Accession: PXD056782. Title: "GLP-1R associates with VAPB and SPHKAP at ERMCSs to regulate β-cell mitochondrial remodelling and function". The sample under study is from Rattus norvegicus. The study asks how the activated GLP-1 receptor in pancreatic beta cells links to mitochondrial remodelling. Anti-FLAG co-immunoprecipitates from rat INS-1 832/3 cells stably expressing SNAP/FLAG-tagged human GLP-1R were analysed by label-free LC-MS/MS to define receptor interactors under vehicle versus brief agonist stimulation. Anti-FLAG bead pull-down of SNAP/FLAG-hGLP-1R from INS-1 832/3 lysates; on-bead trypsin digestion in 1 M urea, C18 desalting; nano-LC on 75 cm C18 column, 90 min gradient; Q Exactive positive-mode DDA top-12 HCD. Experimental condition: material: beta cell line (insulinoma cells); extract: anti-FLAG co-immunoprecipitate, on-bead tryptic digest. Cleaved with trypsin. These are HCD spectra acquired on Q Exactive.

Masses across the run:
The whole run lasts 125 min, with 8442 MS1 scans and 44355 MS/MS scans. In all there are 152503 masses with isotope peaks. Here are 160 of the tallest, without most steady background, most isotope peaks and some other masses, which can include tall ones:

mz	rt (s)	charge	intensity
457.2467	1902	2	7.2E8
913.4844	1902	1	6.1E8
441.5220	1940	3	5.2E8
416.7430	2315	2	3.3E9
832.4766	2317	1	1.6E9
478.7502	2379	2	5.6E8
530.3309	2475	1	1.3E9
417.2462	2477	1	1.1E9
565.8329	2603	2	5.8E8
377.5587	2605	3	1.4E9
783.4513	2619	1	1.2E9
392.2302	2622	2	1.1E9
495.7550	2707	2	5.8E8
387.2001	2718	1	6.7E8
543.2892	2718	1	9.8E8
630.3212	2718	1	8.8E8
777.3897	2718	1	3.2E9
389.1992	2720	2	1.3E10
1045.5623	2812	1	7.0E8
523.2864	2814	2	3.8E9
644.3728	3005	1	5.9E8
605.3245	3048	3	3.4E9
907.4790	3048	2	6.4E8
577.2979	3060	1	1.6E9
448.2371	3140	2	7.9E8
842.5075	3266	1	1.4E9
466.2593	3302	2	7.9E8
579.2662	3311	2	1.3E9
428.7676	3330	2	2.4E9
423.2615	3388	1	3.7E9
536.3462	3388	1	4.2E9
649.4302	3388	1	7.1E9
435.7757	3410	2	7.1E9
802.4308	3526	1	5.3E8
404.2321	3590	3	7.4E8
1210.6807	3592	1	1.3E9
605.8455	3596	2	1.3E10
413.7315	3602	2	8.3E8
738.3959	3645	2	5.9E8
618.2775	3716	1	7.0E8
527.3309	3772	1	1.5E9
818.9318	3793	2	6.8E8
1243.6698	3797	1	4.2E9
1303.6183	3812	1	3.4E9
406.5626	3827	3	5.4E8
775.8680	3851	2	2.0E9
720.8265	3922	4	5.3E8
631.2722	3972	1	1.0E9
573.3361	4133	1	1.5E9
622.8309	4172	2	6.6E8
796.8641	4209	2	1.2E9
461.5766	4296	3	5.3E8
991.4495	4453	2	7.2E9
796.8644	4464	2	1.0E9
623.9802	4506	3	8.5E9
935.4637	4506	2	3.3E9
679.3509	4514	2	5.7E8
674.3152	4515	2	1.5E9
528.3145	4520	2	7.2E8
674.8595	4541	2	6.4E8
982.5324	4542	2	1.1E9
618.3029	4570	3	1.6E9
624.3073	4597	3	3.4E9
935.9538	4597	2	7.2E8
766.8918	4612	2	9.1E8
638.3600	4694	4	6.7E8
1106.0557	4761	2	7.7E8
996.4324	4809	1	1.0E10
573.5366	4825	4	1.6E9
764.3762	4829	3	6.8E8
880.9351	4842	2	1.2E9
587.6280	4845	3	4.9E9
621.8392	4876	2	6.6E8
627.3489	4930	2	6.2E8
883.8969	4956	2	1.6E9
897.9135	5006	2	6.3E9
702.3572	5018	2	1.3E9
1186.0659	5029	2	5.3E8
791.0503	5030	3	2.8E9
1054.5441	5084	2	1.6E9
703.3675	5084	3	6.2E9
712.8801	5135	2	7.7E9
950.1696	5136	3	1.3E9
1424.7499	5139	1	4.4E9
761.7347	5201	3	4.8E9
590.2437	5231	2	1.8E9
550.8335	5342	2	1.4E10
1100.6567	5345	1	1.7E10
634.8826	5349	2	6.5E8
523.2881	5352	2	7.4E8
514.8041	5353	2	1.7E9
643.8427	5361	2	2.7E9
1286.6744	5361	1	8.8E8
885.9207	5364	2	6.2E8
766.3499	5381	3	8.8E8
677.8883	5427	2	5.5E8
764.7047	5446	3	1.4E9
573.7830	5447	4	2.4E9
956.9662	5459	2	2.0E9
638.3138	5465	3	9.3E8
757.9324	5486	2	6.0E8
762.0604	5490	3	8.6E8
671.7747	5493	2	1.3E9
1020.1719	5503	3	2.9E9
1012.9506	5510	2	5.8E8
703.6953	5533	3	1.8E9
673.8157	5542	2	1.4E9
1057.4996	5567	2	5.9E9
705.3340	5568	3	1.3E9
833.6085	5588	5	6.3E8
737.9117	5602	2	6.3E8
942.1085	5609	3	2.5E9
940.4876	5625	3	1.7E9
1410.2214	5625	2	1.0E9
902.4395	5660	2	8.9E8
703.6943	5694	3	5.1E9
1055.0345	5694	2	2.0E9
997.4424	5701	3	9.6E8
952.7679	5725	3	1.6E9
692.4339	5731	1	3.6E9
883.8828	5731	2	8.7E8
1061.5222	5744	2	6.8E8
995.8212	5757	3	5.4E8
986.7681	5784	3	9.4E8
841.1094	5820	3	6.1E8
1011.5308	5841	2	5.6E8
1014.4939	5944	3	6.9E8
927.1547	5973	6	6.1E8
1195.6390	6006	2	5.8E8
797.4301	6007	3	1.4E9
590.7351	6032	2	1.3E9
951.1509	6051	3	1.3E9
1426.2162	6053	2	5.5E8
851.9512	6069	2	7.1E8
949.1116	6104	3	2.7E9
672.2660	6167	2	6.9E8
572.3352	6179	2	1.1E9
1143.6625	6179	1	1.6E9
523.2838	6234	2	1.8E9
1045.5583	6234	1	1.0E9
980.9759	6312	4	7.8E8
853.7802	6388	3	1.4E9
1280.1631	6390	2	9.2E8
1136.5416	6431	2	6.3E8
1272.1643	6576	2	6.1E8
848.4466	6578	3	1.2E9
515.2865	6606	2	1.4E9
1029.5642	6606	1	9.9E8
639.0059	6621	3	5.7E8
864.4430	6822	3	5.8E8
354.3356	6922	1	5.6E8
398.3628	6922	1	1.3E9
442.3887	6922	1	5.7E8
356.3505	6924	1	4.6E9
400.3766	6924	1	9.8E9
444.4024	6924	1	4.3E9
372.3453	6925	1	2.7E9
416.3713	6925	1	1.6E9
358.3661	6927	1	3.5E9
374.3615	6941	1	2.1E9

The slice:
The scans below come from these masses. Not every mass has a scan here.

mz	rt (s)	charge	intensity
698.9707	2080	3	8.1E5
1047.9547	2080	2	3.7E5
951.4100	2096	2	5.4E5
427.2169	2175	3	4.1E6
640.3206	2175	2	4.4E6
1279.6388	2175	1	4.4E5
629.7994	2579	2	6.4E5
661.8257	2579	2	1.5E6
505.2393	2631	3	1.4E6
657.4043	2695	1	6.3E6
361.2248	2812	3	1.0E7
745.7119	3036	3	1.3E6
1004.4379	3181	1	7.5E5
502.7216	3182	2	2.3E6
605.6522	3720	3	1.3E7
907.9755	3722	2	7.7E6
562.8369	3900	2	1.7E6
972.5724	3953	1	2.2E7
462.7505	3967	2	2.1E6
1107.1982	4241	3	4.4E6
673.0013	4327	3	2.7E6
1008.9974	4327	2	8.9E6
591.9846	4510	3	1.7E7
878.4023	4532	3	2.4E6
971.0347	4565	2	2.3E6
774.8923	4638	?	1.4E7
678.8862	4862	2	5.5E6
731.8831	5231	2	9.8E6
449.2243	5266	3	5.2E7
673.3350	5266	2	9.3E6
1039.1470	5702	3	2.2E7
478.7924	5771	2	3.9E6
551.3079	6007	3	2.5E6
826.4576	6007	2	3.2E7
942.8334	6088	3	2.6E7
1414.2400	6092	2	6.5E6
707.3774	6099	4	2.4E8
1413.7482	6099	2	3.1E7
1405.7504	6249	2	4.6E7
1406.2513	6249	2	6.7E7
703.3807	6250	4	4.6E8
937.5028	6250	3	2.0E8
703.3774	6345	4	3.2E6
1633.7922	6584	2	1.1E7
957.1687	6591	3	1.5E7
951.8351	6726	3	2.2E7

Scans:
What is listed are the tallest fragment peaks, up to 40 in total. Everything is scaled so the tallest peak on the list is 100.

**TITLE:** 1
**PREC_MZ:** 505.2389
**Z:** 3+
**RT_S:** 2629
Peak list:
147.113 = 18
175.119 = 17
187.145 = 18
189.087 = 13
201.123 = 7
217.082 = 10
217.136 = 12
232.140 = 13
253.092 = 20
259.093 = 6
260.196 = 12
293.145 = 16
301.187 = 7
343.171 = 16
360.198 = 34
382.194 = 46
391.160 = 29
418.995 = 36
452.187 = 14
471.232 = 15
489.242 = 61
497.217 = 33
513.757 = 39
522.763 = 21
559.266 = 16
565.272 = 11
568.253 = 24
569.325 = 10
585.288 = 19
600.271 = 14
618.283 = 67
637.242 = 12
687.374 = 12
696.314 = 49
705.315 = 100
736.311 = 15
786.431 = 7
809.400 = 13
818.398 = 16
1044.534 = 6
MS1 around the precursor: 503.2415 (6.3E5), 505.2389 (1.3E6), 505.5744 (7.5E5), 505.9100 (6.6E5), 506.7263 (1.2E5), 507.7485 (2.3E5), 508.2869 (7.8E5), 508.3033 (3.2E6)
Peak annotations: 175.119 = y1, 189.087 = int SE-CO, 201.123 = int LS, 217.082 = int SE, 217.136 = a2, 232.140 = y2, 253.092 = int HD, 259.093 = int EE, 343.171 = y3-NH3, 360.198 = y3, 382.194 = b3, 452.187 = int HDAQ, 471.232 = y4-H2O, 489.242 = y4, 497.217 = b4, 568.253 = b5, 600.271 = y5-H2O, 618.283 = y5, 696.314 = b6, 705.315 = y6, 809.400 = b7, 818.398 = y7
Peptide call: MLHDAQLSEEQGR (confidence 99%)

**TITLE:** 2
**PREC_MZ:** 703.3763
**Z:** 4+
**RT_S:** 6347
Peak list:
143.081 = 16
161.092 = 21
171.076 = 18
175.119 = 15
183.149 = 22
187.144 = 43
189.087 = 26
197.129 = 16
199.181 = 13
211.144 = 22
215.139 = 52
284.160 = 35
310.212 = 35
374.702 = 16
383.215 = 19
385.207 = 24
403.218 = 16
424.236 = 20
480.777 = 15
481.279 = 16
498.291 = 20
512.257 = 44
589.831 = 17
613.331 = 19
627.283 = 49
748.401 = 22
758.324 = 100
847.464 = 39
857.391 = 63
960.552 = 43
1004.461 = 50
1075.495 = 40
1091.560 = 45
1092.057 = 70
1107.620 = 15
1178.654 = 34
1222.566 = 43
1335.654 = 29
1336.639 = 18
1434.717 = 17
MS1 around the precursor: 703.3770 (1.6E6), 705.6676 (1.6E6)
Peak annotations: 161.092 = a2, 171.076 = b2-H2O, 175.119 = y1, 183.149 = int IP-CO, 187.144 = int TL-CO, 189.087 = b2, 197.129 = int TL-H2O, 211.144 = int IP, 215.139 = int TL, 284.160 = b3-H2O, 383.215 = y3, 385.207 = b4-H2O, 403.218 = b4, 498.291 = b5-H2O, 512.257 = y4, 627.283 = y5, 758.324 = y6, 857.391 = y7, 1004.461 = y8, 1075.495 = y9, 1091.560 = y19++, 1092.057 = y19++ isotope, 1222.566 = y10, 1335.654 = y11, 1434.717 = y12
Peptide call: STLTLIPLLGTHEVIFAFVMDEHAR (confidence 99%)

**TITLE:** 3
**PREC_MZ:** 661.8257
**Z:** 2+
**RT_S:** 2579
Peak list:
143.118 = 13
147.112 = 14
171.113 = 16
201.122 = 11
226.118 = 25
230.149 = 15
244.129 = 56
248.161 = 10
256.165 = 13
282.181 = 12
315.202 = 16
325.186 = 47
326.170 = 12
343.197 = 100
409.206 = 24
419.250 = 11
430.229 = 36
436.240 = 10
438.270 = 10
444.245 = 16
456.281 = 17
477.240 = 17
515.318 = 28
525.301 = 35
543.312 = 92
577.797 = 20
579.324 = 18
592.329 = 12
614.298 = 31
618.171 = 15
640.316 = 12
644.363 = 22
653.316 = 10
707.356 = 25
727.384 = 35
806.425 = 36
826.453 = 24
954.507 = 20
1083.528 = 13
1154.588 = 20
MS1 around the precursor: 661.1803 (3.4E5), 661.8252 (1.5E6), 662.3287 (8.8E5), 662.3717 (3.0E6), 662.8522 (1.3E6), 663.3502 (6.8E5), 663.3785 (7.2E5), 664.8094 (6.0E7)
Peak annotations: 147.112 = y1, 230.149 = y2-H2O, 248.161 = y2, 436.240 = y4, 592.329 = y6, 653.316 = parent-NH3++, 707.356 = y7, 806.425 = y8
Peptide call: [+43.0058]-DETKVDGVSTTK (confidence 30%); else DETK[+43.0058]VDGVSTTK (confidence 5%)
These differ only in where the modification sits.

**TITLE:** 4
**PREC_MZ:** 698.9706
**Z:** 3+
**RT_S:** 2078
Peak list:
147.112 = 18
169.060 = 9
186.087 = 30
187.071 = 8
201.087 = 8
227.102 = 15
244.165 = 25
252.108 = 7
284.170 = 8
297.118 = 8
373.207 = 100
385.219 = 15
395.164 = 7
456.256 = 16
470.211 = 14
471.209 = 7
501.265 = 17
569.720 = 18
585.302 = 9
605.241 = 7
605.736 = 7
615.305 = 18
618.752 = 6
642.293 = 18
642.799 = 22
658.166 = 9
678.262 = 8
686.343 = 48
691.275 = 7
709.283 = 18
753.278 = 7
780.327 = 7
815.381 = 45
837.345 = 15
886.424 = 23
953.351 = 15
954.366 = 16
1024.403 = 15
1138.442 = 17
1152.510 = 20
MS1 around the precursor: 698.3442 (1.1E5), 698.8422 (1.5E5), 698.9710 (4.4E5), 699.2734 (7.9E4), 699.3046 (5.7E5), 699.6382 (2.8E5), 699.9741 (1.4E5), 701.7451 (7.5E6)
Peak annotations: 147.112 = y1, 169.060 = b2-NH3, 186.087 = b2, 187.071 = int GE, 201.087 = int EA, 227.102 = int PE, 297.118 = b3-H2O, 373.207 = y3, 395.164 = int EAGH, 501.265 = y5, 569.720 = b12++, 605.241 = b13++, 615.305 = y6, 686.343 = y7, 691.275 = b7-H2O, 709.283 = b7, 780.327 = b8, 815.381 = y8, 837.345 = b9, 886.424 = y9, 1138.442 = b12
Peptide call: GQEAGHEAGGEDAAEANGAPEK (confidence 99%)

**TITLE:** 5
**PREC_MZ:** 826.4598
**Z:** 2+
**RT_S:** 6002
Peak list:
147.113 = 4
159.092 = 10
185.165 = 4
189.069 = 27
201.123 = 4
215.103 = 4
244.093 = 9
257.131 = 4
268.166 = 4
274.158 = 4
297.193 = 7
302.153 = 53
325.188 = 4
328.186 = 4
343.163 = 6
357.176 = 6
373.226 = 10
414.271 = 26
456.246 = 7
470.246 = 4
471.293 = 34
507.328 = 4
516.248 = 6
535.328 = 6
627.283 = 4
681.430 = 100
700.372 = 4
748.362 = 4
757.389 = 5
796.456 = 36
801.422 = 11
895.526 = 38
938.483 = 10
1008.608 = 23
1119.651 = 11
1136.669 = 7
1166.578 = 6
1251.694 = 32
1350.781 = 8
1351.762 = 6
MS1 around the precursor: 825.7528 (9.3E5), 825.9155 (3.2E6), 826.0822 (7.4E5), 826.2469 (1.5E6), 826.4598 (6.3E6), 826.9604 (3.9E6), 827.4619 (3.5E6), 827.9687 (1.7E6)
Peak annotations: 147.113 = y1, 189.069 = b2, 215.103 = int VD, 244.093 = int DQ, 268.166 = int PLG, 274.158 = a3, 302.153 = b3, 325.188 = int LGPG, 328.186 = int LVD, 343.163 = int VDQ, 357.176 = int DQL, 414.271 = y4, 456.246 = int LVDQ, 471.293 = y5, 516.248 = b5, 627.283 = b6-NH3, 681.430 = y7, 757.389 = b7, 796.456 = y8, 895.526 = y9, 1008.608 = y10, 1119.651 = y11-NH3, 1136.669 = y11, 1251.694 = y12
Peptide call: MGLVDQLVDPLGPGIK (confidence 99%)

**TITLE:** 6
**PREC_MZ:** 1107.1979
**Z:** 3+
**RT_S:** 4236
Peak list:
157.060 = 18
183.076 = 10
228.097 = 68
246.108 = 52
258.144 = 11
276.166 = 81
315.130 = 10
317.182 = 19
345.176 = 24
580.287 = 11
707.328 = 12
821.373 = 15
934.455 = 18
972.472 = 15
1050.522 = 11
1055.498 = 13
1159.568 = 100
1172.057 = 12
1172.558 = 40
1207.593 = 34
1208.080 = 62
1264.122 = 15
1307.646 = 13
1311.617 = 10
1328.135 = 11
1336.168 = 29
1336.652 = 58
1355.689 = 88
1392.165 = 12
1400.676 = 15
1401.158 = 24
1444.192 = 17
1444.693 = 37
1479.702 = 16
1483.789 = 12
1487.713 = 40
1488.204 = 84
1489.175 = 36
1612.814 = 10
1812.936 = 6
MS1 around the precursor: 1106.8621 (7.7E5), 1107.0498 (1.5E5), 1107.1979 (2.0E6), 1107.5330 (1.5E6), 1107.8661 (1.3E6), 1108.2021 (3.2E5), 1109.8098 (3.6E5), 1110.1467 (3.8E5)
Peak annotations: 157.060 = b2-H2O, 228.097 = b3-H2O, 246.108 = b3, 258.144 = int EK, 276.166 = y2, 315.130 = int AEN, 317.182 = a4, 345.176 = b4, 580.287 = y11++, 707.328 = y7, 821.373 = y8, 934.455 = y9, 972.472 = y18++, 1050.522 = y20++, 1159.568 = y11, 1172.057 = y22++, 1172.558 = y22++ isotope, 1207.593 = y23++, 1264.122 = y24++, 1307.646 = y25++, 1336.168 = y26++, 1355.689 = y13, 1392.165 = y27-NH3++, 1400.676 = y27++, 1444.192 = y28++, 1444.693 = y28++ isotope, 1483.789 = y14, 1487.713 = y29++, 1488.204 = y29++ isotope, 1612.814 = y15, 1812.936 = y17
Peptide call: SSAVSSEGSLAENGVMAEEKPVPQLNGSTADTR via the M+1 peak (confidence 98%)

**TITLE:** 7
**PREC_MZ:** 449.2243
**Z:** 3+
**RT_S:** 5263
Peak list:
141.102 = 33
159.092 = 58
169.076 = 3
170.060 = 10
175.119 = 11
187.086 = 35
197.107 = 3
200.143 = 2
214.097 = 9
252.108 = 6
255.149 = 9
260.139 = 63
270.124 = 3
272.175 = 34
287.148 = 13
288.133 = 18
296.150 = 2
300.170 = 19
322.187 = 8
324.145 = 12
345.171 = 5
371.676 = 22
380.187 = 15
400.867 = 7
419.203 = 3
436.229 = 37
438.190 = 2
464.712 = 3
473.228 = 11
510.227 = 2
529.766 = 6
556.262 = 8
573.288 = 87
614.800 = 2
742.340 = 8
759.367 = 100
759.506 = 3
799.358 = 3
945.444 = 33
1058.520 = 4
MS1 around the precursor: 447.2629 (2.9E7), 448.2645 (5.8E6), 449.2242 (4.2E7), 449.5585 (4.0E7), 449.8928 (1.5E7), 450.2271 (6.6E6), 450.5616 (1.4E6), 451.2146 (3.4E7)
Peak annotations: 159.092 = Imm-W, 175.119 = y1, 252.108 = int HN, 260.139 = a2, 270.124 = b2-H2O, 272.175 = int WL-CO, 287.148 = y4++, 288.133 = b2, 296.150 = int WH-CO, 300.170 = int WL, 322.187 = y2, 324.145 = int WH, 371.676 = y5-NH3++, 380.187 = y5++, 419.203 = y3-NH3, 436.229 = y3, 438.190 = int WHN, 464.712 = y6-NH3++, 473.228 = y6++, 510.227 = int WWH, 529.766 = y7++, 556.262 = y4-NH3, 573.288 = y4, 742.340 = y5-NH3, 759.367 = y5, 945.444 = y6, 1058.520 = y7
Peptide call: TWLWWHNFR (confidence 99%)

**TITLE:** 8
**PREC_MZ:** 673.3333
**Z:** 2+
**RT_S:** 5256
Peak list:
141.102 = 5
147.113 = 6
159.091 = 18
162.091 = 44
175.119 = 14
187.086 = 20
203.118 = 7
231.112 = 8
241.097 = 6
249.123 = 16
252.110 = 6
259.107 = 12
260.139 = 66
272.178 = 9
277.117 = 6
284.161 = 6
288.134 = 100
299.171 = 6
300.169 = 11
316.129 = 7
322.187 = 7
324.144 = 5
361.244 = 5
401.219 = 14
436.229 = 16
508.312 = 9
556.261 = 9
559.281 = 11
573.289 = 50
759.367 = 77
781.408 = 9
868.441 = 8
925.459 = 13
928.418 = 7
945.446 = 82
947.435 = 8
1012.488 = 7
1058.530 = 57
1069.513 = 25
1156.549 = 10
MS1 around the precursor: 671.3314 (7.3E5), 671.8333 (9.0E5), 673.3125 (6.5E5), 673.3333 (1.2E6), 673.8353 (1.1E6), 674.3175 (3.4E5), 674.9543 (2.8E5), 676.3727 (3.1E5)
Same neutral mass as scan 7, in a different charge state and at about the same time. The peaks in common include that scan's b2, y1, y2, y3, y4, y5, y6 and y7.
Peak annotations: 159.091 = Imm-W, 175.119 = y1, 252.110 = int HN, 260.139 = a2, 288.134 = b2, 300.169 = int WL, 322.187 = y2, 324.144 = int WH, 401.219 = b3, 436.229 = y3, 556.261 = y4-NH3, 573.289 = y4, 759.367 = y5, 928.418 = y6-NH3, 945.446 = y6, 1058.530 = y7
Peptide call: TWLWWHNFR (confidence 99%)

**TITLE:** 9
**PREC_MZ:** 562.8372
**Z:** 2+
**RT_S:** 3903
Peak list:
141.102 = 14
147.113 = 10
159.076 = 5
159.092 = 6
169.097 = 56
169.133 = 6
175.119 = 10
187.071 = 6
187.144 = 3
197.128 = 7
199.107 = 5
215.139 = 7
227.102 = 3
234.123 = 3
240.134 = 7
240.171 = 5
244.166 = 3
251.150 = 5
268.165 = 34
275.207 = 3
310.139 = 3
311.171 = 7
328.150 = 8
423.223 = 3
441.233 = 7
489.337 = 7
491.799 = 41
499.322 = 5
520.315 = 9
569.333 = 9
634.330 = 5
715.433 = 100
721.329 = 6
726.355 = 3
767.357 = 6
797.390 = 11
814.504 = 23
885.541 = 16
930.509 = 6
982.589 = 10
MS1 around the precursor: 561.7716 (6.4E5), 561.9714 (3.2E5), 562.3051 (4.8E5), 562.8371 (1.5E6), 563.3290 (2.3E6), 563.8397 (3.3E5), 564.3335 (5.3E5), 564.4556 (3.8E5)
Peak annotations: 141.102 = int PA-CO, 147.113 = y1, 169.097 = int PA, 169.133 = int VP-CO, 187.144 = int TL-CO, 197.128 = int VP, 199.107 = int PE-CO, 215.139 = int TL, 227.102 = int PE, 240.134 = b2, 268.165 = int PAV, 275.207 = y2, 310.139 = int PET-H2O, 311.171 = b3, 328.150 = int PET, 441.233 = int PETL, 489.337 = y4, 491.799 = y9++, 715.433 = y6, 814.504 = y7, 885.541 = y8, 982.589 = y9
Peptide call: [+43.0058]-VPAVPETLKK (confidence 90%)

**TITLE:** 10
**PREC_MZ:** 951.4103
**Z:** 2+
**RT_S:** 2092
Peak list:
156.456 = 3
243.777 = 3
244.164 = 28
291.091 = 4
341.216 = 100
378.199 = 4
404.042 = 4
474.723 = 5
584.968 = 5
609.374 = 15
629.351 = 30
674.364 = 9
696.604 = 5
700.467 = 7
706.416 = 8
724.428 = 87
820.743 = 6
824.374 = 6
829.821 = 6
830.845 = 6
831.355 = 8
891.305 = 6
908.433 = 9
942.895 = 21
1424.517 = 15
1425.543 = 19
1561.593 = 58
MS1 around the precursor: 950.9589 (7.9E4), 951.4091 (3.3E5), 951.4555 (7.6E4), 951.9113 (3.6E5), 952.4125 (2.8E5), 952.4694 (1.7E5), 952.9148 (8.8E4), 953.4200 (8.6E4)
Peak annotations: 244.164 = y2, 341.216 = y3, 829.821 = b17++, 830.845 = y16++, 942.895 = parent-NH3++, 1424.517 = b15, 1561.593 = b16
Peptide call: GPSPEGSSSSESSPEHPPK + a sodium ion in place of a proton (+21.982 Da) (site open) (confidence 40%)

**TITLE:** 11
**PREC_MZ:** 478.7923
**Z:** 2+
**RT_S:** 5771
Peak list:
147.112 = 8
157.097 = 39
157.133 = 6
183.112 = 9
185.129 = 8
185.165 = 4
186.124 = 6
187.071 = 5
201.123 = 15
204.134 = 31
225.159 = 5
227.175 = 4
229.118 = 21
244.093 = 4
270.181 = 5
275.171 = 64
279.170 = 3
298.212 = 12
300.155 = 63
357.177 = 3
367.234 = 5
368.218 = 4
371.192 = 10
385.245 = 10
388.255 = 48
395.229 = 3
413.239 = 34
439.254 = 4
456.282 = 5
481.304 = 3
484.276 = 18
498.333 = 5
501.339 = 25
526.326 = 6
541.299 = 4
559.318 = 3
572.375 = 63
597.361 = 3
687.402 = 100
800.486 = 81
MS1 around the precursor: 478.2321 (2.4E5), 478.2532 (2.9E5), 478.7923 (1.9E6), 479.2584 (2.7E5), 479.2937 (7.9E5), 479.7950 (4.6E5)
Peak annotations: 147.112 = y1, 157.097 = b2, 157.133 = int AL-CO, 185.129 = int AL, 186.124 = y2-H2O, 187.071 = int DA, 201.123 = int LD-CO, 204.134 = y2, 227.175 = int LL, 229.118 = int LD, 270.181 = b3, 275.171 = y3, 298.212 = int ALL, 300.155 = int LDA, 388.255 = y4, 413.239 = int LDAL, 501.339 = y5, 572.375 = y6, 687.402 = y7, 800.486 = y8
Peptide call: GVLDALLAGK (confidence 99%)

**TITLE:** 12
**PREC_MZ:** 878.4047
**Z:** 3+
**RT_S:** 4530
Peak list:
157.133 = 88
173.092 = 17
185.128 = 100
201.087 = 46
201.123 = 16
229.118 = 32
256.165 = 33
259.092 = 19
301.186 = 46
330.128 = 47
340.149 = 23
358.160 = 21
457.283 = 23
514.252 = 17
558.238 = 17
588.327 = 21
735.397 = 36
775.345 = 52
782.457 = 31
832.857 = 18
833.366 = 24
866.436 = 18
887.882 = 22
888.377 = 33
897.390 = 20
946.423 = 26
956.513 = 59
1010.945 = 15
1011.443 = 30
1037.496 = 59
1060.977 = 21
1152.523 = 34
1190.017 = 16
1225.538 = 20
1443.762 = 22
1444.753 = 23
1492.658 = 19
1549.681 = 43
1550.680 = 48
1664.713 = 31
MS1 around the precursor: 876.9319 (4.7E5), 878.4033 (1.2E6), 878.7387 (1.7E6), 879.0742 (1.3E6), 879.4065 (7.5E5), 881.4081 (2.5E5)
Peak annotations: 157.133 = a2, 173.092 = int AE-CO, 185.128 = b2, 201.087 = int AE, 201.123 = int EV-CO, 229.118 = int EV, 256.165 = b3, 259.092 = int EE, 301.186 = y3, 330.128 = int AEE, 340.149 = int EEV-H2O, 358.160 = int EEV, 457.283 = y4, 514.252 = b5, 588.327 = y5, 735.397 = y6, 775.345 = y14++, 832.857 = y15++, 833.366 = y15++ isotope, 866.436 = y7, 887.882 = y16-H2O++, 888.377 = y16-NH3++, 946.423 = y17++, 1010.945 = y18++, 1011.443 = y18++ isotope, 1037.496 = y9, 1152.523 = y10, 1492.658 = y13, 1549.681 = y14, 1550.680 = y14 isotope, 1664.713 = y15
Peptide call: ALAEEVEVQDGPNEDGNMFMRPGK (confidence 99%)

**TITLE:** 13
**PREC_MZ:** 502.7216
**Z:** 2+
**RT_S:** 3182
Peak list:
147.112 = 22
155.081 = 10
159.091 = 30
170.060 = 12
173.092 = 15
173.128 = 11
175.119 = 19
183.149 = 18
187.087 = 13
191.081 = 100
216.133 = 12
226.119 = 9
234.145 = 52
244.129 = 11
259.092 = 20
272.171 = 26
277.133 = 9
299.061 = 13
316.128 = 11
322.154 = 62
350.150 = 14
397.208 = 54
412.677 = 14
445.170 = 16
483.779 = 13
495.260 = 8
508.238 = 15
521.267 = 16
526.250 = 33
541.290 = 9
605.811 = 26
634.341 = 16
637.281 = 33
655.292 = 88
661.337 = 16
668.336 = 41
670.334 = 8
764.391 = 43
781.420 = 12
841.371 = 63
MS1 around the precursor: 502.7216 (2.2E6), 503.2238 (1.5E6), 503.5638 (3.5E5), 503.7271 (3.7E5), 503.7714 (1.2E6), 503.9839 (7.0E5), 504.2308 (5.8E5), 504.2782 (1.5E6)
Peak annotations: 147.112 = y1, 159.091 = Imm-W, 216.133 = y2-H2O, 234.145 = y2, 259.092 = int EE, 316.128 = int WE, 322.154 = a2, 350.150 = b2, 397.208 = y3, 412.677 = y6-NH3++, 445.170 = int WEE, 508.238 = y4-H2O, 526.250 = y4, 637.281 = y5-H2O, 655.292 = y5, 841.371 = y6
Peptide call: YWEEYSK (confidence 99%)

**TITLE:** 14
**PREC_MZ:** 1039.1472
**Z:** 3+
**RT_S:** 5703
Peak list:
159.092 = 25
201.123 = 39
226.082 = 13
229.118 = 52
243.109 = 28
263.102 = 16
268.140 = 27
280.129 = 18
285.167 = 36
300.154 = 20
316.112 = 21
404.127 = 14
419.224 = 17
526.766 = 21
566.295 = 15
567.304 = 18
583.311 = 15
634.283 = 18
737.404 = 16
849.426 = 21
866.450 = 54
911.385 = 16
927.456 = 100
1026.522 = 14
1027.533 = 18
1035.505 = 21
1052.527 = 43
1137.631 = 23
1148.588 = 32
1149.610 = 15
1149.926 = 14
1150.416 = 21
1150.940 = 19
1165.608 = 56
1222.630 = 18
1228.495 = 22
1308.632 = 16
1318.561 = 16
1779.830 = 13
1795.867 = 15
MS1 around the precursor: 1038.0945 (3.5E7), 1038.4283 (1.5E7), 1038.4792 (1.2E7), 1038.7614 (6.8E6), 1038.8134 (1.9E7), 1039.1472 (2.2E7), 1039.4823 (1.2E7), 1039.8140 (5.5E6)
Peak annotations: no ion series assigned
Peptide call: unassigned

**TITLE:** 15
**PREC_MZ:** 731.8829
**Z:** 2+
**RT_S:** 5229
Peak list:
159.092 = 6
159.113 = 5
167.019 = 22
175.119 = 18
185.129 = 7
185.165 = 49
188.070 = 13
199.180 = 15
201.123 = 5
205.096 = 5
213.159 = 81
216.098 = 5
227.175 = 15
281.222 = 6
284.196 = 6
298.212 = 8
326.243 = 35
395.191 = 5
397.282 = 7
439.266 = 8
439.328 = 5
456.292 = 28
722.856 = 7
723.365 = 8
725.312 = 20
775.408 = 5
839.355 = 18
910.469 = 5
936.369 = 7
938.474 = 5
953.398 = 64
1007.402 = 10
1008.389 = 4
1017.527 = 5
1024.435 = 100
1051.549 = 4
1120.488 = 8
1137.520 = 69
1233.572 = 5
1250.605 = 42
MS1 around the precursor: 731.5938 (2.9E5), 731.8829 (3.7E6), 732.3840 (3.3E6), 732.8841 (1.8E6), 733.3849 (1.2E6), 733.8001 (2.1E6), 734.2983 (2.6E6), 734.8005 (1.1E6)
Peak annotations: 159.092 = Imm-W, 395.191 = b4-NH3, 723.365 = parent-NH3++, 775.408 = b7, 938.474 = y7, 1051.549 = y8
Peptide call: QPSVLYSWIQNK (confidence 70%)

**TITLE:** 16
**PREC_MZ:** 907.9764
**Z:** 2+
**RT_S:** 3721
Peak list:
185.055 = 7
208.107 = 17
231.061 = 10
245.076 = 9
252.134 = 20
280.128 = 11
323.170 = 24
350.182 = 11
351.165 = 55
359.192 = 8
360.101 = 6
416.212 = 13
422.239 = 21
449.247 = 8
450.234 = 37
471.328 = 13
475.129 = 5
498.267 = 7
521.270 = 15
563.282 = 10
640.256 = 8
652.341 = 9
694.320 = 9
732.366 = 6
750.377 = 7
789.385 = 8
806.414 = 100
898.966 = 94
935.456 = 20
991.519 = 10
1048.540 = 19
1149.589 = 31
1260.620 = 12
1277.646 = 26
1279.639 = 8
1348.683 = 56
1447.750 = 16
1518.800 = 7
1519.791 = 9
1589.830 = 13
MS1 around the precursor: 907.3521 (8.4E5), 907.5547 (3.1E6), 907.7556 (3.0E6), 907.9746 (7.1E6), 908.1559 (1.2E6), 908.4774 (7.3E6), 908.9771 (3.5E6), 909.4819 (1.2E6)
Peak annotations: 208.107 = b2-H2O, 252.134 = int PGP, 280.128 = b3-NH3, 350.182 = b4-H2O, 351.165 = b4-NH3, 449.247 = b5-H2O, 450.234 = b5-NH3, 498.267 = y4, 521.270 = b6-NH3, 652.341 = y6, 750.377 = b8-NH3, 789.385 = y8-NH3, 806.414 = y8, 898.966 = parent-H2O++, 935.456 = y9, 991.519 = b10-H2O, 1048.540 = y10, 1149.589 = y11, 1260.620 = y12-NH3, 1277.646 = y12, 1348.683 = y13, 1447.750 = y14, 1518.800 = y15, 1519.791 = y15 isotope, 1589.830 = y16
Peptide call: QPAAVAQTLEPGPGPPER (confidence 99%)

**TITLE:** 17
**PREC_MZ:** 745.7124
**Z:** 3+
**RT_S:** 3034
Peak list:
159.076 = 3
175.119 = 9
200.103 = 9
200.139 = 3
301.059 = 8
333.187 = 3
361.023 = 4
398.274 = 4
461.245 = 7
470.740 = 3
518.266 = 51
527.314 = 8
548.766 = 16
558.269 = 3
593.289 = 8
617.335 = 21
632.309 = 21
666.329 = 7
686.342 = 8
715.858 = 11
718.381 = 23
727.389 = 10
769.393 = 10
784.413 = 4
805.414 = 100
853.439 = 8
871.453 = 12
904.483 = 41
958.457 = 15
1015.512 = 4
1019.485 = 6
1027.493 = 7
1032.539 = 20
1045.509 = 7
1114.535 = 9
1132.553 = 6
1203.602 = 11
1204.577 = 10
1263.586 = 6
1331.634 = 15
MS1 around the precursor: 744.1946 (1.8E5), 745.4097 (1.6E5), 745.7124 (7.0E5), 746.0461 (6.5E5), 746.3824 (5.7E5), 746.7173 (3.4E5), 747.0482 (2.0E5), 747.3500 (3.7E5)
Peak annotations: 159.076 = int SA, 175.119 = y1, 200.103 = int AQ, 333.187 = y3, 398.274 = b4, 461.245 = y4, 470.740 = b10-H2O++, 518.266 = y5, 527.314 = b5, 558.269 = b12-NH3++, 593.289 = b13-H2O++, 617.335 = y6, 666.329 = b14++, 715.858 = b15++, 718.381 = y7, 727.389 = b7, 784.413 = b8, 805.414 = y8, 853.439 = b9-H2O, 871.453 = b9, 904.483 = y9, 1015.512 = y10-NH3, 1027.493 = b11-H2O, 1032.539 = y10, 1045.509 = b11, 1114.535 = b12-H2O, 1132.553 = b12, 1331.634 = b14
Peptide call: KGVLEAEGSSSSAQVSTVGQASR (confidence 99%)

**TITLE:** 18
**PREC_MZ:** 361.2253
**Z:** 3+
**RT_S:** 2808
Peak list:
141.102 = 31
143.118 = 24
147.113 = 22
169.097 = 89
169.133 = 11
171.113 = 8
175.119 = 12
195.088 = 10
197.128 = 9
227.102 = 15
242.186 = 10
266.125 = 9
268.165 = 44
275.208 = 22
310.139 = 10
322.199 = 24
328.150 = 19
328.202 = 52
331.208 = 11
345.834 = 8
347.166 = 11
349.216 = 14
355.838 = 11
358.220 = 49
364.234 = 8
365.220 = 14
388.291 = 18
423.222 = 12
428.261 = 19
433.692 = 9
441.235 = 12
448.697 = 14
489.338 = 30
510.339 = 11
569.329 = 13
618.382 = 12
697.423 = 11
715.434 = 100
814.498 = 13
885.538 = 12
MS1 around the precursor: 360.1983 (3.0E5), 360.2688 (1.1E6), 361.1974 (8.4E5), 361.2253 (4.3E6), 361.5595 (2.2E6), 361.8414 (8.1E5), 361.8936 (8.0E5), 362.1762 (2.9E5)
Relative to scan 9, this peptide measures about 43.01 Da lighter. Shared peaks include that scan's y1, y2, y4, y6, y7 and y8. Shifted by that mass: that scan's b2 to 197.128, b3 to 268.165.
Peak annotations: 141.102 = int PA-CO, 143.118 = int AV-CO, 147.113 = y1, 169.097 = int PA, 169.133 = a2, 171.113 = int AV, 197.128 = b2, 227.102 = int PE, 242.186 = int LK, 268.165 = b3, 275.208 = y2, 310.139 = int PET-H2O, 328.150 = int PET, 328.202 = y9+++, 349.216 = y6-H2O++, 358.220 = y6++, 365.220 = int PAVP, 388.291 = y3, 441.235 = int PETL, 489.338 = y4, 569.329 = int PETLK, 618.382 = y5, 697.423 = y6-H2O, 715.434 = y6, 814.498 = y7, 885.538 = y8
Peptide call: VPAVPETLKK (confidence 99%)

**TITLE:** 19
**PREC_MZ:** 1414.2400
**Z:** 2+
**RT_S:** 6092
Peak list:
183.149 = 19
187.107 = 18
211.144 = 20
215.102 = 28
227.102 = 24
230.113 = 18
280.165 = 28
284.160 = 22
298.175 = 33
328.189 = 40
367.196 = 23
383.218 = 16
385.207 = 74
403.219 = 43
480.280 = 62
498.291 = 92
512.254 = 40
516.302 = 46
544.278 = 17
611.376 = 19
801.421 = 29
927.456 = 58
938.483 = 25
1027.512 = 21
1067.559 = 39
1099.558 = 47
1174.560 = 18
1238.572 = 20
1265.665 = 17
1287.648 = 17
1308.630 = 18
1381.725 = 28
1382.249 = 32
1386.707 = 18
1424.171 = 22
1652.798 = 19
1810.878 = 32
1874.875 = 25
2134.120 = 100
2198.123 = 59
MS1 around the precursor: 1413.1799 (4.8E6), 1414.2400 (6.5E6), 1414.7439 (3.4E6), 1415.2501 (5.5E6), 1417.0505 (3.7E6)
Peak annotations: 284.160 = b3-H2O, 383.218 = y3, 385.207 = b4-H2O, 403.219 = b4, 498.291 = b5-H2O, 512.254 = y4, 516.302 = b5, 611.376 = b6-H2O, 1067.559 = y19-CH4SO++, 1099.558 = y19++, 1174.560 = y10-CH4SO, 1238.572 = y10, 1287.648 = y11-CH4SO, 1810.878 = y16-CH4SO, 1874.875 = y16, 2134.120 = y19-CH4SO, 2198.123 = y19
Peptide call: STLTLIPLLGTHEVIFAFVM[+15.9949]DEHAR via the M+1 peak (confidence 90%)

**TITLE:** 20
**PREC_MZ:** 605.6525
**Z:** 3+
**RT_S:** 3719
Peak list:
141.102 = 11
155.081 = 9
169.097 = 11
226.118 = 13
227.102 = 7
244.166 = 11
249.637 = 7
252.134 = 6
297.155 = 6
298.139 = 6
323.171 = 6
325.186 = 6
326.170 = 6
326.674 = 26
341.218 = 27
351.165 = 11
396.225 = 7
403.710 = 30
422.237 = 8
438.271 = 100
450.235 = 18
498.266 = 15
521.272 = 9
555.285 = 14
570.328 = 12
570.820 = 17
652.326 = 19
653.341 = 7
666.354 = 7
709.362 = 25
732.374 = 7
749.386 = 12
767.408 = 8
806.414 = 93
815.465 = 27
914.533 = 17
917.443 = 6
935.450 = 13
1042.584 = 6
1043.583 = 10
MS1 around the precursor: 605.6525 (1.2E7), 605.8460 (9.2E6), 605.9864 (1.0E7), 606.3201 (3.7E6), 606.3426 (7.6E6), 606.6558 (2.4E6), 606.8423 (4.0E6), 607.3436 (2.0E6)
The same neutral mass as scan 16, at another charge and at about the same time. The peaks in common include that scan's y4, y8 and y9.
Peak annotations: 155.081 = int PG, 226.118 = b2, 227.102 = int EP, 249.637 = y4++, 252.134 = int PGP, 297.155 = b3, 326.674 = y6++, 351.165 = b4-NH3, 403.710 = y8++, 450.235 = b5-NH3, 498.266 = y4, 521.272 = b6-NH3, 555.285 = y5, 666.354 = b7, 709.362 = y7, 749.386 = b8-H2O, 767.408 = b8, 806.414 = y8, 917.443 = y9-H2O, 935.450 = y9
Peptide call: QPAAVAQTLEPGPGPPER (confidence 99%)
Probable co-eluting peptide: APQVYTIPPPK, charge 2, m/z 605.85; its peaks: 169.097 = b2, 244.166 = y2, 341.218 = y3, 396.225 = b4, 438.271 = y4, 815.465 = y7, 914.533 = y8

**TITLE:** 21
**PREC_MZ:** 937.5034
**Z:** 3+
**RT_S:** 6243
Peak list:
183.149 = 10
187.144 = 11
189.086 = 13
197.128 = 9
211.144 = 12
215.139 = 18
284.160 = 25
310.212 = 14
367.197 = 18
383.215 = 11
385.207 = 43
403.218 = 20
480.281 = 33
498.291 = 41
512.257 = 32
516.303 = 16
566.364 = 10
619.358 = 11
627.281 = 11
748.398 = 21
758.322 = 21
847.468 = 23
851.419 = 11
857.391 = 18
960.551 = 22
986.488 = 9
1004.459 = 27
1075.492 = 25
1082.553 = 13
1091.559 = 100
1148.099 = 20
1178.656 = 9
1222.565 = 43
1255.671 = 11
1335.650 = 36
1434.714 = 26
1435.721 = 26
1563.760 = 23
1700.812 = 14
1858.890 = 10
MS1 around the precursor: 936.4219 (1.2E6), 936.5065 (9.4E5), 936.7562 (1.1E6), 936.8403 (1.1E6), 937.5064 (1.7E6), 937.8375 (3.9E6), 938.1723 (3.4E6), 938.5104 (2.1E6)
The same neutral mass as scan 2, in a different charge state, but 2 min earlier. Shared peaks include scan 2's y6, y7, y8, y9, y10, y11, y12 and y19++.
Peak annotations: 183.149 = int IP-CO, 187.144 = int TL-CO, 189.086 = b2, 197.128 = int TL-H2O, 211.144 = int IP, 215.139 = int TL, 284.160 = b3-H2O, 383.215 = y3, 385.207 = b4-H2O, 403.218 = b4, 498.291 = b5-H2O, 512.257 = y4, 516.303 = b5, 619.358 = int PLLGTH, 627.281 = y5, 758.322 = y6, 857.391 = y7, 986.488 = y17++, 1004.459 = y8, 1075.492 = y9, 1082.553 = y19-H2O++, 1091.559 = y19++, 1148.099 = y20++, 1222.565 = y10, 1335.650 = y11, 1434.714 = y12, 1435.721 = y12 isotope, 1563.760 = y13, 1700.812 = y14, 1858.890 = y16
Peptide call: STLTLIPLLGTHEVIFAFVMDEHAR (confidence 99%)

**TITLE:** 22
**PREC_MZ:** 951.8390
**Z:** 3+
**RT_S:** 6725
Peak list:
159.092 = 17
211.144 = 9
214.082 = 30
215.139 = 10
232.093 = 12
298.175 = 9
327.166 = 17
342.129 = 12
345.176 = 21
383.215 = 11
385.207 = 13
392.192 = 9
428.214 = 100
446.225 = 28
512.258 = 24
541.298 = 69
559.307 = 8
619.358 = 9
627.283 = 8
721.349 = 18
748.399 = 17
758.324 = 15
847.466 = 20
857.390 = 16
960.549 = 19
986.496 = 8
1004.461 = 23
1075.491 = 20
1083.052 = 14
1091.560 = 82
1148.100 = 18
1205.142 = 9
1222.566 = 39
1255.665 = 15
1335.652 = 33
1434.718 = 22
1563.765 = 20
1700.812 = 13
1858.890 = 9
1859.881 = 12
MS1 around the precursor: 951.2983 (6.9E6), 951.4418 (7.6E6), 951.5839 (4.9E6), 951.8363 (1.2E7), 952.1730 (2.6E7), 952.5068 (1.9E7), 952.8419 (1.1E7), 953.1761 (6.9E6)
Against scan 21, this peptide measures about 43.01 Da heavier. Recurring here: scan 21's y11, y12, y13, y14, y16, y17++, y19++ and y20++. Moved by the same mass: that scan's b2 to 232.093, b4 to 446.225, b5 to 559.307.
Peak annotations: 211.144 = int IP, 214.082 = b2-H2O, 215.139 = int TL, 232.093 = b2, 327.166 = b3-H2O, 345.176 = b3, 383.215 = y3, 428.214 = b4-H2O, 446.225 = b4, 512.258 = y4, 541.298 = b5-H2O, 559.307 = b5, 619.358 = int PLLGTH, 627.283 = y5, 758.324 = y6, 857.390 = y7, 986.496 = y17++, 1004.461 = y8, 1075.491 = y9, 1083.052 = y19-NH3++, 1091.560 = y19++, 1148.100 = y20++, 1222.566 = y10, 1335.652 = y11, 1434.718 = y12, 1563.765 = y13, 1700.812 = y14, 1858.890 = y16, 1859.881 = y16 isotope
Peptide call: [+43.0058]-STLTLIPLLGTHEVIFAFVMDEHAR (confidence 90%)

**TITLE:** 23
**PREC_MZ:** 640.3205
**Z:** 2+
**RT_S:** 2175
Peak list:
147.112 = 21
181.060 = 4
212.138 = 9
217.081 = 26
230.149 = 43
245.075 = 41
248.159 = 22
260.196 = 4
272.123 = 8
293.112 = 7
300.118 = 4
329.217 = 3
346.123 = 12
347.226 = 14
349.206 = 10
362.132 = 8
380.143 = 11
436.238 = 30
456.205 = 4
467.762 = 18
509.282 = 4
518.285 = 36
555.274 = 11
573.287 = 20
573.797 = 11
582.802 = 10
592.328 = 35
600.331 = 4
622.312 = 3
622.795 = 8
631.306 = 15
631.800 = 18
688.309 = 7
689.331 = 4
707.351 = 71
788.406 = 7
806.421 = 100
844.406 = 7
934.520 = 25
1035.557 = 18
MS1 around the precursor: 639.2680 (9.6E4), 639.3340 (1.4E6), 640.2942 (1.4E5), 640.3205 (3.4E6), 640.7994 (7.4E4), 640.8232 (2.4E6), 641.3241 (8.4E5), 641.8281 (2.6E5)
Peak annotations: 147.112 = y1, 217.081 = a2, 230.149 = y2-H2O, 245.075 = b2, 248.159 = y2, 272.123 = int VDG, 329.217 = int TKV, 346.123 = b3, 349.206 = y3, 436.238 = y4, 456.205 = b4-H2O, 467.762 = y9++, 509.282 = y10-H2O++, 518.285 = y10++, 555.274 = b5-H2O, 573.287 = b5, 573.797 = y11-H2O++, 582.802 = y11++, 592.328 = y6, 631.306 = parent-H2O++, 631.800 = parent-NH3++, 688.309 = b6, 707.351 = y7, 788.406 = y8-H2O, 806.421 = y8, 844.406 = b8, 934.520 = y9, 1035.557 = y10
Peptide call: DETKVDGVSTTK (confidence 99%)

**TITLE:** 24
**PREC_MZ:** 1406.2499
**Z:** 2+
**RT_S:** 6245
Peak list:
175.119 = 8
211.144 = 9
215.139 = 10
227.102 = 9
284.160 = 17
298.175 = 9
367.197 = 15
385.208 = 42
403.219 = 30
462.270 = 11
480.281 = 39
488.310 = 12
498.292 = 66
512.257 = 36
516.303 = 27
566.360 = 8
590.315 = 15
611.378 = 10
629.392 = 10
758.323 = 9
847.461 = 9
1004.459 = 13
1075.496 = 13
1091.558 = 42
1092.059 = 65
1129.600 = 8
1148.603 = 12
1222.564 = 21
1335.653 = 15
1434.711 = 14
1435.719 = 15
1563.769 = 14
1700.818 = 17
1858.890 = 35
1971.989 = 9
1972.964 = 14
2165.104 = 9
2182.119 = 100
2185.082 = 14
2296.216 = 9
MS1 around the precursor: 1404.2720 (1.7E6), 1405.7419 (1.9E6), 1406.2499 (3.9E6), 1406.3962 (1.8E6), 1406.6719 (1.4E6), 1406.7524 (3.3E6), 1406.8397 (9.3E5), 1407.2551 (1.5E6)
Peak annotations: 175.119 = y1, 211.144 = int IP, 215.139 = int TL, 284.160 = b3-H2O, 385.208 = b4-H2O, 403.219 = b4, 488.310 = a5, 498.292 = b5-H2O, 512.257 = y4, 516.303 = b5, 611.378 = b6-H2O, 629.392 = b6, 758.323 = y6, 1004.459 = y8, 1075.496 = y9, 1091.558 = y19++, 1092.059 = y19++ isotope, 1222.564 = y10, 1335.653 = y11, 1434.711 = y12, 1435.719 = y12 isotope, 1563.769 = y13, 1700.818 = y14, 1858.890 = y16, 1971.989 = y17, 2165.104 = y19-NH3, 2182.119 = y19
Peptide call: STLTLIPLLGTHEVIFAFVMDEHAR via the M+1 peak (confidence 99%)

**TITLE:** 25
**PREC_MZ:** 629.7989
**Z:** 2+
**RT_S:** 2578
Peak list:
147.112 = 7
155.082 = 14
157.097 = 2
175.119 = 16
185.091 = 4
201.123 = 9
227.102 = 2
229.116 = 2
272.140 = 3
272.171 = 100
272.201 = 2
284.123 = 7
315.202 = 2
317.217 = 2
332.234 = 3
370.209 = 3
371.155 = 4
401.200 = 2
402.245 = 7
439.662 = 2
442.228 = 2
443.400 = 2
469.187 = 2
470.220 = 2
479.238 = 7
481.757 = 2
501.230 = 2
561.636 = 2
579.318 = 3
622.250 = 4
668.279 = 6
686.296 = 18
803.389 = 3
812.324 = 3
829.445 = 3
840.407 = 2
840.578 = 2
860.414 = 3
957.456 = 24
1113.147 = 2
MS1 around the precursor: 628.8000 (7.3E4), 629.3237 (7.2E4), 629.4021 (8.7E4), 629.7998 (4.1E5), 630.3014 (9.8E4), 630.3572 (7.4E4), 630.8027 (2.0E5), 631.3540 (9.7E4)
Peak annotations: 155.082 = b2-H2O, 175.119 = y1, 201.123 = int VT, 227.102 = int EP, 229.116 = int EV, 272.171 = y2, 284.123 = b3-H2O, 371.155 = int EPGS, 470.220 = int PGSEV, 479.238 = y9++, 803.389 = y7, 860.414 = y8, 957.456 = y9
Peptide call: ATEPGSEVTDPR (confidence 90%)

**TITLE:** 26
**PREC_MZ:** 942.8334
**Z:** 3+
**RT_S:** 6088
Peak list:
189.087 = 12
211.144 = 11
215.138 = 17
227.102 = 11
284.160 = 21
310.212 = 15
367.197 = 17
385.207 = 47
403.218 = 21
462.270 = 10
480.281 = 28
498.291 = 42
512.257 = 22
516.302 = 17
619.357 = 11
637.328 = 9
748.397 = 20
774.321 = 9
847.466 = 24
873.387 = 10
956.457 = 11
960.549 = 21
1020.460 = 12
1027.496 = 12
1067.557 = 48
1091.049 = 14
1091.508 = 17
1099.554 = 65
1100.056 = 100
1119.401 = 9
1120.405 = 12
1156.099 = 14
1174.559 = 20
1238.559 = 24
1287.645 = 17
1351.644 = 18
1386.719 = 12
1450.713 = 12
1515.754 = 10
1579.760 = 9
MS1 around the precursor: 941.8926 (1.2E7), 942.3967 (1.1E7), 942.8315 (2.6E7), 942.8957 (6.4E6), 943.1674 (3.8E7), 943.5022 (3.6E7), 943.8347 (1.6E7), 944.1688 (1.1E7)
Against scan 21, this peptide measures about 15.99 Da heavier. Shared peaks include that scan's b2, b4, b5 and y4. Shifted by that mass: that scan's y6 to 774.321, y7 to 873.387, y8 to 1020.460, y10 to 1238.559, y11 to 1351.644.
Peak annotations: 189.087 = b2, 211.144 = int IP, 215.138 = int TL, 284.160 = b3-H2O, 385.207 = b4-H2O, 403.218 = b4, 498.291 = b5-H2O, 512.257 = y4, 516.302 = b5, 619.357 = int PLLGTH, 774.321 = y6, 873.387 = y7, 956.457 = y8-CH4SO, 1020.460 = y8, 1027.496 = y9-CH4SO, 1067.557 = y19-CH4SO++, 1091.049 = y19-NH3++, 1099.554 = y19++, 1100.056 = y19++ isotope, 1156.099 = y20++, 1174.559 = y10-CH4SO, 1238.559 = y10, 1287.645 = y11-CH4SO, 1351.644 = y11, 1386.719 = y12-CH4SO, 1450.713 = y12, 1515.754 = y13-CH4SO, 1579.760 = y13
Peptide call: STLTLIPLLGTHEVIFAFVM[+15.9949]DEHAR (confidence 99%)

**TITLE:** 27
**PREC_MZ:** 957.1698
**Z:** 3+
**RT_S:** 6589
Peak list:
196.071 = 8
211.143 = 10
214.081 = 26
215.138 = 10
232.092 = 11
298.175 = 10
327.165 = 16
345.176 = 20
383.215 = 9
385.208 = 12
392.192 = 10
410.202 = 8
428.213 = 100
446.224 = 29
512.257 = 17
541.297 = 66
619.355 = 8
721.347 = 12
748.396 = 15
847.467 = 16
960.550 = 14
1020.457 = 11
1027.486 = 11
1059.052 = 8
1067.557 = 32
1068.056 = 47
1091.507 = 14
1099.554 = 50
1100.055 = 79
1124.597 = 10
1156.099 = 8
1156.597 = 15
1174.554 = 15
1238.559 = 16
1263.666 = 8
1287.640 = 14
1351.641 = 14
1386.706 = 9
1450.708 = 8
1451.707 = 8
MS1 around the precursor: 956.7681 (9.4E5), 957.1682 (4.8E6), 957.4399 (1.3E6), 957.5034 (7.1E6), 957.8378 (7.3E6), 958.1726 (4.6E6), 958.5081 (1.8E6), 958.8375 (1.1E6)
Compared with scan 22, this peptide measures about 15.99 Da heavier. Shared peaks include scan 22's b2, b3, b4, y3 and y4. Shifted by that mass, divided by the ion's charge: that scan's y8 to 1020.457, y10 to 1238.559, y11 to 1351.641, y12 to 1450.708, y19++ to 1099.554.
Peak annotations: 211.143 = int IP, 214.081 = b2-H2O, 215.138 = int TL, 232.092 = b2, 327.165 = b3-H2O, 345.176 = b3, 383.215 = y3, 428.213 = b4-H2O, 446.224 = b4, 512.257 = y4, 541.297 = b5-H2O, 619.355 = int PLLGTH, 1020.457 = y8, 1027.486 = y9-CH4SO, 1067.557 = y19-CH4SO++, 1068.056 = y19-CH4SO++ isotope, 1099.554 = y19++, 1100.055 = y19++ isotope, 1156.099 = y20++, 1156.597 = y20++ isotope, 1174.554 = y10-CH4SO, 1238.559 = y10, 1287.640 = y11-CH4SO, 1351.641 = y11, 1386.706 = y12-CH4SO, 1450.708 = y12, 1451.707 = y12 isotope
Peptide call: [+43.0058]-STLTLIPLLGTHEVIFAFVM[+15.9949]DEHAR (confidence 90%)

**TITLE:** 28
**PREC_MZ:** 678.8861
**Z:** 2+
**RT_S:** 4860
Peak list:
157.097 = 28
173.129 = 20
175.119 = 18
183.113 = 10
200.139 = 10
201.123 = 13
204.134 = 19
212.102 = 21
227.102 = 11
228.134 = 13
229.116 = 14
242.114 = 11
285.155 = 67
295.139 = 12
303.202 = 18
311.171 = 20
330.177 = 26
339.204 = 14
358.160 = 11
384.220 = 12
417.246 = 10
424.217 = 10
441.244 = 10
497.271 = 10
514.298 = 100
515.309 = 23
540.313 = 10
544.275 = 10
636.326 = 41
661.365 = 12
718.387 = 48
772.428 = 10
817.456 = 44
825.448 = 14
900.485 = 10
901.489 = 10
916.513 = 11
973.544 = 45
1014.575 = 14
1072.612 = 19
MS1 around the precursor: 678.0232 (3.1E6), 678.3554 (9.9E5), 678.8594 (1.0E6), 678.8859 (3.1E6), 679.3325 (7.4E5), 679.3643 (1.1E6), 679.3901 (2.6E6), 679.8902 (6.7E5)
Peak annotations: 157.097 = b2, 200.139 = int VQ-CO, 204.134 = y2, 212.102 = int PN, 228.134 = int VQ, 285.155 = b3, 303.202 = y3, 311.171 = int PNV, 384.220 = b4, 417.246 = y4, 424.217 = b5-NH3, 441.244 = b5, 497.271 = y5-NH3, 514.298 = y5, 540.313 = b6, 661.365 = y6, 718.387 = y7, 817.456 = y8, 973.544 = y10, 1072.612 = y11
Peptide call: GVQVGVVGFPNVGK (confidence 99%)

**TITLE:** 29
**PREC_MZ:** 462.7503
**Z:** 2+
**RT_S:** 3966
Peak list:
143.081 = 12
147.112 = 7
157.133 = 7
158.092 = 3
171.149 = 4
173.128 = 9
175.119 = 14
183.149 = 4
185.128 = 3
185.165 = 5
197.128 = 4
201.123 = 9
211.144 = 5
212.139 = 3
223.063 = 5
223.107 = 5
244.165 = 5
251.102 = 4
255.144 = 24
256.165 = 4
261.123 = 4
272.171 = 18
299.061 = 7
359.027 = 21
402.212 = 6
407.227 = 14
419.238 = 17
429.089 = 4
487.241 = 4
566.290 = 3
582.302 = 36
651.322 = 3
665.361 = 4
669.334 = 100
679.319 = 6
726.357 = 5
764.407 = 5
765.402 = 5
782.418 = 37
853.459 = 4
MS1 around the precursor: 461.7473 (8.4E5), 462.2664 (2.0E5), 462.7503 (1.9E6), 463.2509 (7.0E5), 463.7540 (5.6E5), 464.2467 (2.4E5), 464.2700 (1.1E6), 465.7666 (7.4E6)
Peak annotations: 143.081 = b2, 157.133 = int AL-CO, 158.092 = y1-NH3, 173.128 = int LS-CO, 175.119 = y1, 185.128 = int AL, 201.123 = int LS, 223.107 = int SY-CO, 251.102 = int SY, 255.144 = y2-NH3, 256.165 = b3, 272.171 = y2, 402.212 = y3-NH3, 419.238 = y3, 582.302 = y4, 651.322 = y5-H2O, 669.334 = y5, 764.407 = y6-H2O, 782.418 = y6, 853.459 = y7
Peptide call: AALSYFPR (confidence 99%)

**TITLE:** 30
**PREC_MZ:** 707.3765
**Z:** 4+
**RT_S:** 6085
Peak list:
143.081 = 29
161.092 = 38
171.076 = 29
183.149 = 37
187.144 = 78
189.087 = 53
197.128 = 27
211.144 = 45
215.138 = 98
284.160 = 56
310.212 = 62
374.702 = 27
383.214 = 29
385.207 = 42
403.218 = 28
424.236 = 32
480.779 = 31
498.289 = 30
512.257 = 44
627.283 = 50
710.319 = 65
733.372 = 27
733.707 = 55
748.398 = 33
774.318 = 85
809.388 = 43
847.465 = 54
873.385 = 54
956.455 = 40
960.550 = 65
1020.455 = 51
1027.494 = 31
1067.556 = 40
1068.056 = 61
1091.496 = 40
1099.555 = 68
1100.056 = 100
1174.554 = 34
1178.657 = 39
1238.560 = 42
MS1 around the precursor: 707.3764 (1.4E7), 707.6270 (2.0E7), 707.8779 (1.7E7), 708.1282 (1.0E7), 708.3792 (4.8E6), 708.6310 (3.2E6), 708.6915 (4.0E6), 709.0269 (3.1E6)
The same neutral mass as scan 26, at another charge and at about the same time. Recurring here: scan 26's b2, b4, y4, y6, y7, y8, y10 and y19++.
Peak annotations: 161.092 = a2, 171.076 = b2-H2O, 183.149 = int IP-CO, 187.144 = int TL-CO, 189.087 = b2, 197.128 = int TL-H2O, 211.144 = int IP, 215.138 = int TL, 284.160 = b3-H2O, 383.214 = y3, 385.207 = b4-H2O, 403.218 = b4, 498.289 = b5-H2O, 512.257 = y4, 627.283 = y5, 710.319 = y6-CH4SO, 733.372 = y19+++, 733.707 = y19+++ isotope, 774.318 = y6, 809.388 = y7-CH4SO, 873.385 = y7, 956.455 = y8-CH4SO, 1020.455 = y8, 1027.494 = y9-CH4SO, 1067.556 = y19-CH4SO++, 1068.056 = y19-CH4SO++ isotope, 1091.496 = y9, 1099.555 = y19++, 1100.056 = y19++ isotope, 1174.554 = y10-CH4SO, 1238.560 = y10
Peptide call: STLTLIPLLGTHEVIFAFVM[+15.9949]DEHAR (confidence 90%)

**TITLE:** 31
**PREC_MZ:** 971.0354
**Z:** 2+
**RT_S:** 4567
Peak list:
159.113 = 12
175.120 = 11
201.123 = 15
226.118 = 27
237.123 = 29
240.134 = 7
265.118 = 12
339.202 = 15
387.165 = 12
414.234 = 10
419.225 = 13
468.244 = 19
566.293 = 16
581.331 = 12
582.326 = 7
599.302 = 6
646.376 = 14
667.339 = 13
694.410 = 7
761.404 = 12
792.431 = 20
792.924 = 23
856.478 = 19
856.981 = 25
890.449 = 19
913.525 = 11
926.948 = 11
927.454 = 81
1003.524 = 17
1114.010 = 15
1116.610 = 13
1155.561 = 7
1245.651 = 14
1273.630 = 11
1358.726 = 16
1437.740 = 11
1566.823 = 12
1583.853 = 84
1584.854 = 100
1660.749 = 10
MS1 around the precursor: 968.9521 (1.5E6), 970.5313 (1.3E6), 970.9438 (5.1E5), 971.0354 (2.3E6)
Peak annotations: 201.123 = a2, 339.202 = b3-H2O, 468.244 = int PQLE, 581.331 = b10-H2O++, 582.326 = b5, 646.376 = y5, 694.410 = int PQLELI, 761.404 = y6, 792.431 = y13++, 856.478 = y14++, 856.981 = y14++ isotope, 890.449 = y7, 1003.524 = y8, 1116.610 = y9, 1245.651 = y10, 1566.823 = y13-NH3, 1583.853 = y13, 1584.854 = y13 isotope
Peptide call: DIKPQLELIEDEEKLK via the M+1 peak (confidence 99%)

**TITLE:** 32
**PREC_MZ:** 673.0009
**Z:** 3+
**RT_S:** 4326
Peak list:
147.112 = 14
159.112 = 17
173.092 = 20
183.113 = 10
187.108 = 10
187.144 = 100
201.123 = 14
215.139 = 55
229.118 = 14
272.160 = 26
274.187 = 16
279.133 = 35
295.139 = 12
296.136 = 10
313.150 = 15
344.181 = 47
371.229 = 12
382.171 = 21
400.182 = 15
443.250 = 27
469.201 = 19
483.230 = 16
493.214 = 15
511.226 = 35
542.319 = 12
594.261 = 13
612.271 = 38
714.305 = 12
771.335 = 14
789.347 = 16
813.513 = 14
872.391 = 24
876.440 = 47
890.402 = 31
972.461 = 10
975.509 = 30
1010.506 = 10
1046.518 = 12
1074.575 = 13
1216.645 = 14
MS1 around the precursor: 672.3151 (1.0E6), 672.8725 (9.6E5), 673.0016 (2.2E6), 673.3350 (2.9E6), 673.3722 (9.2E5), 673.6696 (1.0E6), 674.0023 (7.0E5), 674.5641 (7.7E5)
Peak annotations: 159.112 = int VS-CO, 183.113 = int VT-H2O, 187.108 = int VS, 187.144 = a2, 201.123 = int VT, 215.139 = b2, 229.118 = int EV, 279.133 = y2, 295.139 = int PSQ-H2O, 296.136 = int GHT, 313.150 = int PSQ, 344.181 = b3, 400.182 = int SPSQ, 443.250 = b4, 542.319 = b5, 771.335 = y8-H2O, 789.347 = y8, 872.391 = y9-H2O, 890.402 = y9, 1010.506 = b10-H2O
Peptide call: TLEVVSPSQSVTGSAGHTPY (confidence 90%)

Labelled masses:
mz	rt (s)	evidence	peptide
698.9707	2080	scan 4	GQEAGHEAGGEDAAEANGAPEK
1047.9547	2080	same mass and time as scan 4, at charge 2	GQEAGHEAGGEDAAEANGAPEK
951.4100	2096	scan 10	GPSPEGSSSSESSPEHPPK plus a sodium ion in place of a proton (+21.982 Da), site not determined (only a guess)
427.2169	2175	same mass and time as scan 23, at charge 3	DETKVDGVSTTK
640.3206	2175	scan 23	DETKVDGVSTTK
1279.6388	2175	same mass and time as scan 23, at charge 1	DETKVDGVSTTK
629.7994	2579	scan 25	ATEPGSEVTDPR
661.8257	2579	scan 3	[+43.0058]-DETKVDGVSTTK (only a guess)
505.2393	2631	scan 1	MLHDAQLSEEQGR
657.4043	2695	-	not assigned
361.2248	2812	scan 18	VPAVPETLKK
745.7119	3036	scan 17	KGVLEAEGSSSSAQVSTVGQASR
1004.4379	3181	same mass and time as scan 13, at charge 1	YWEEYSK
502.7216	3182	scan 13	YWEEYSK
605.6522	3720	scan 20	QPAAVAQTLEPGPGPPER
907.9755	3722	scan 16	QPAAVAQTLEPGPGPPER
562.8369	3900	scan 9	[+43.0058]-VPAVPETLKK
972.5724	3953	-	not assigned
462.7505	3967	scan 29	AALSYFPR
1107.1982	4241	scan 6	SSAVSSEGSLAENGVMAEEKPVPQLNGSTADTR via the M+1 peak
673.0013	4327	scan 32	TLEVVSPSQSVTGSAGHTPY
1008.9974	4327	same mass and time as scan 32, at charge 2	TLEVVSPSQSVTGSAGHTPY
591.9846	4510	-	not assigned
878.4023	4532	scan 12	ALAEEVEVQDGPNEDGNMFMRPGK
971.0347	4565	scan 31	DIKPQLELIEDEEKLK via the M+1 peak
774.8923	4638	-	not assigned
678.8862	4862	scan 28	GVQVGVVGFPNVGK
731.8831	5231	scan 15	QPSVLYSWIQNK (uncertain)
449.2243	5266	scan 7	TWLWWHNFR
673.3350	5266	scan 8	TWLWWHNFR
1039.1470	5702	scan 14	not assigned
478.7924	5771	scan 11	GVLDALLAGK
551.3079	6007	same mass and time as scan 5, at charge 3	MGLVDQLVDPLGPGIK
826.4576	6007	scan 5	MGLVDQLVDPLGPGIK
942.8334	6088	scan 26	STLTLIPLLGTHEVIFAFVM[+15.9949]DEHAR
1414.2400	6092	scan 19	STLTLIPLLGTHEVIFAFVM[+15.9949]DEHAR via the M+1 peak
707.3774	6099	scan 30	STLTLIPLLGTHEVIFAFVM[+15.9949]DEHAR
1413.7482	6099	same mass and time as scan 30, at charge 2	STLTLIPLLGTHEVIFAFVM[+15.9949]DEHAR
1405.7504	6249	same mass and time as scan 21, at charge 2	STLTLIPLLGTHEVIFAFVMDEHAR
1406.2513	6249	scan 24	STLTLIPLLGTHEVIFAFVMDEHAR via the M+1 peak
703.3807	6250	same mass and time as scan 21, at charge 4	STLTLIPLLGTHEVIFAFVMDEHAR
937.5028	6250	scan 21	STLTLIPLLGTHEVIFAFVMDEHAR
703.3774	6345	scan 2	STLTLIPLLGTHEVIFAFVMDEHAR
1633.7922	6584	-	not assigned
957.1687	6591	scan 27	[+43.0058]-STLTLIPLLGTHEVIFAFVM[+15.9949]DEHAR
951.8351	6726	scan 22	[+43.0058]-STLTLIPLLGTHEVIFAFVMDEHAR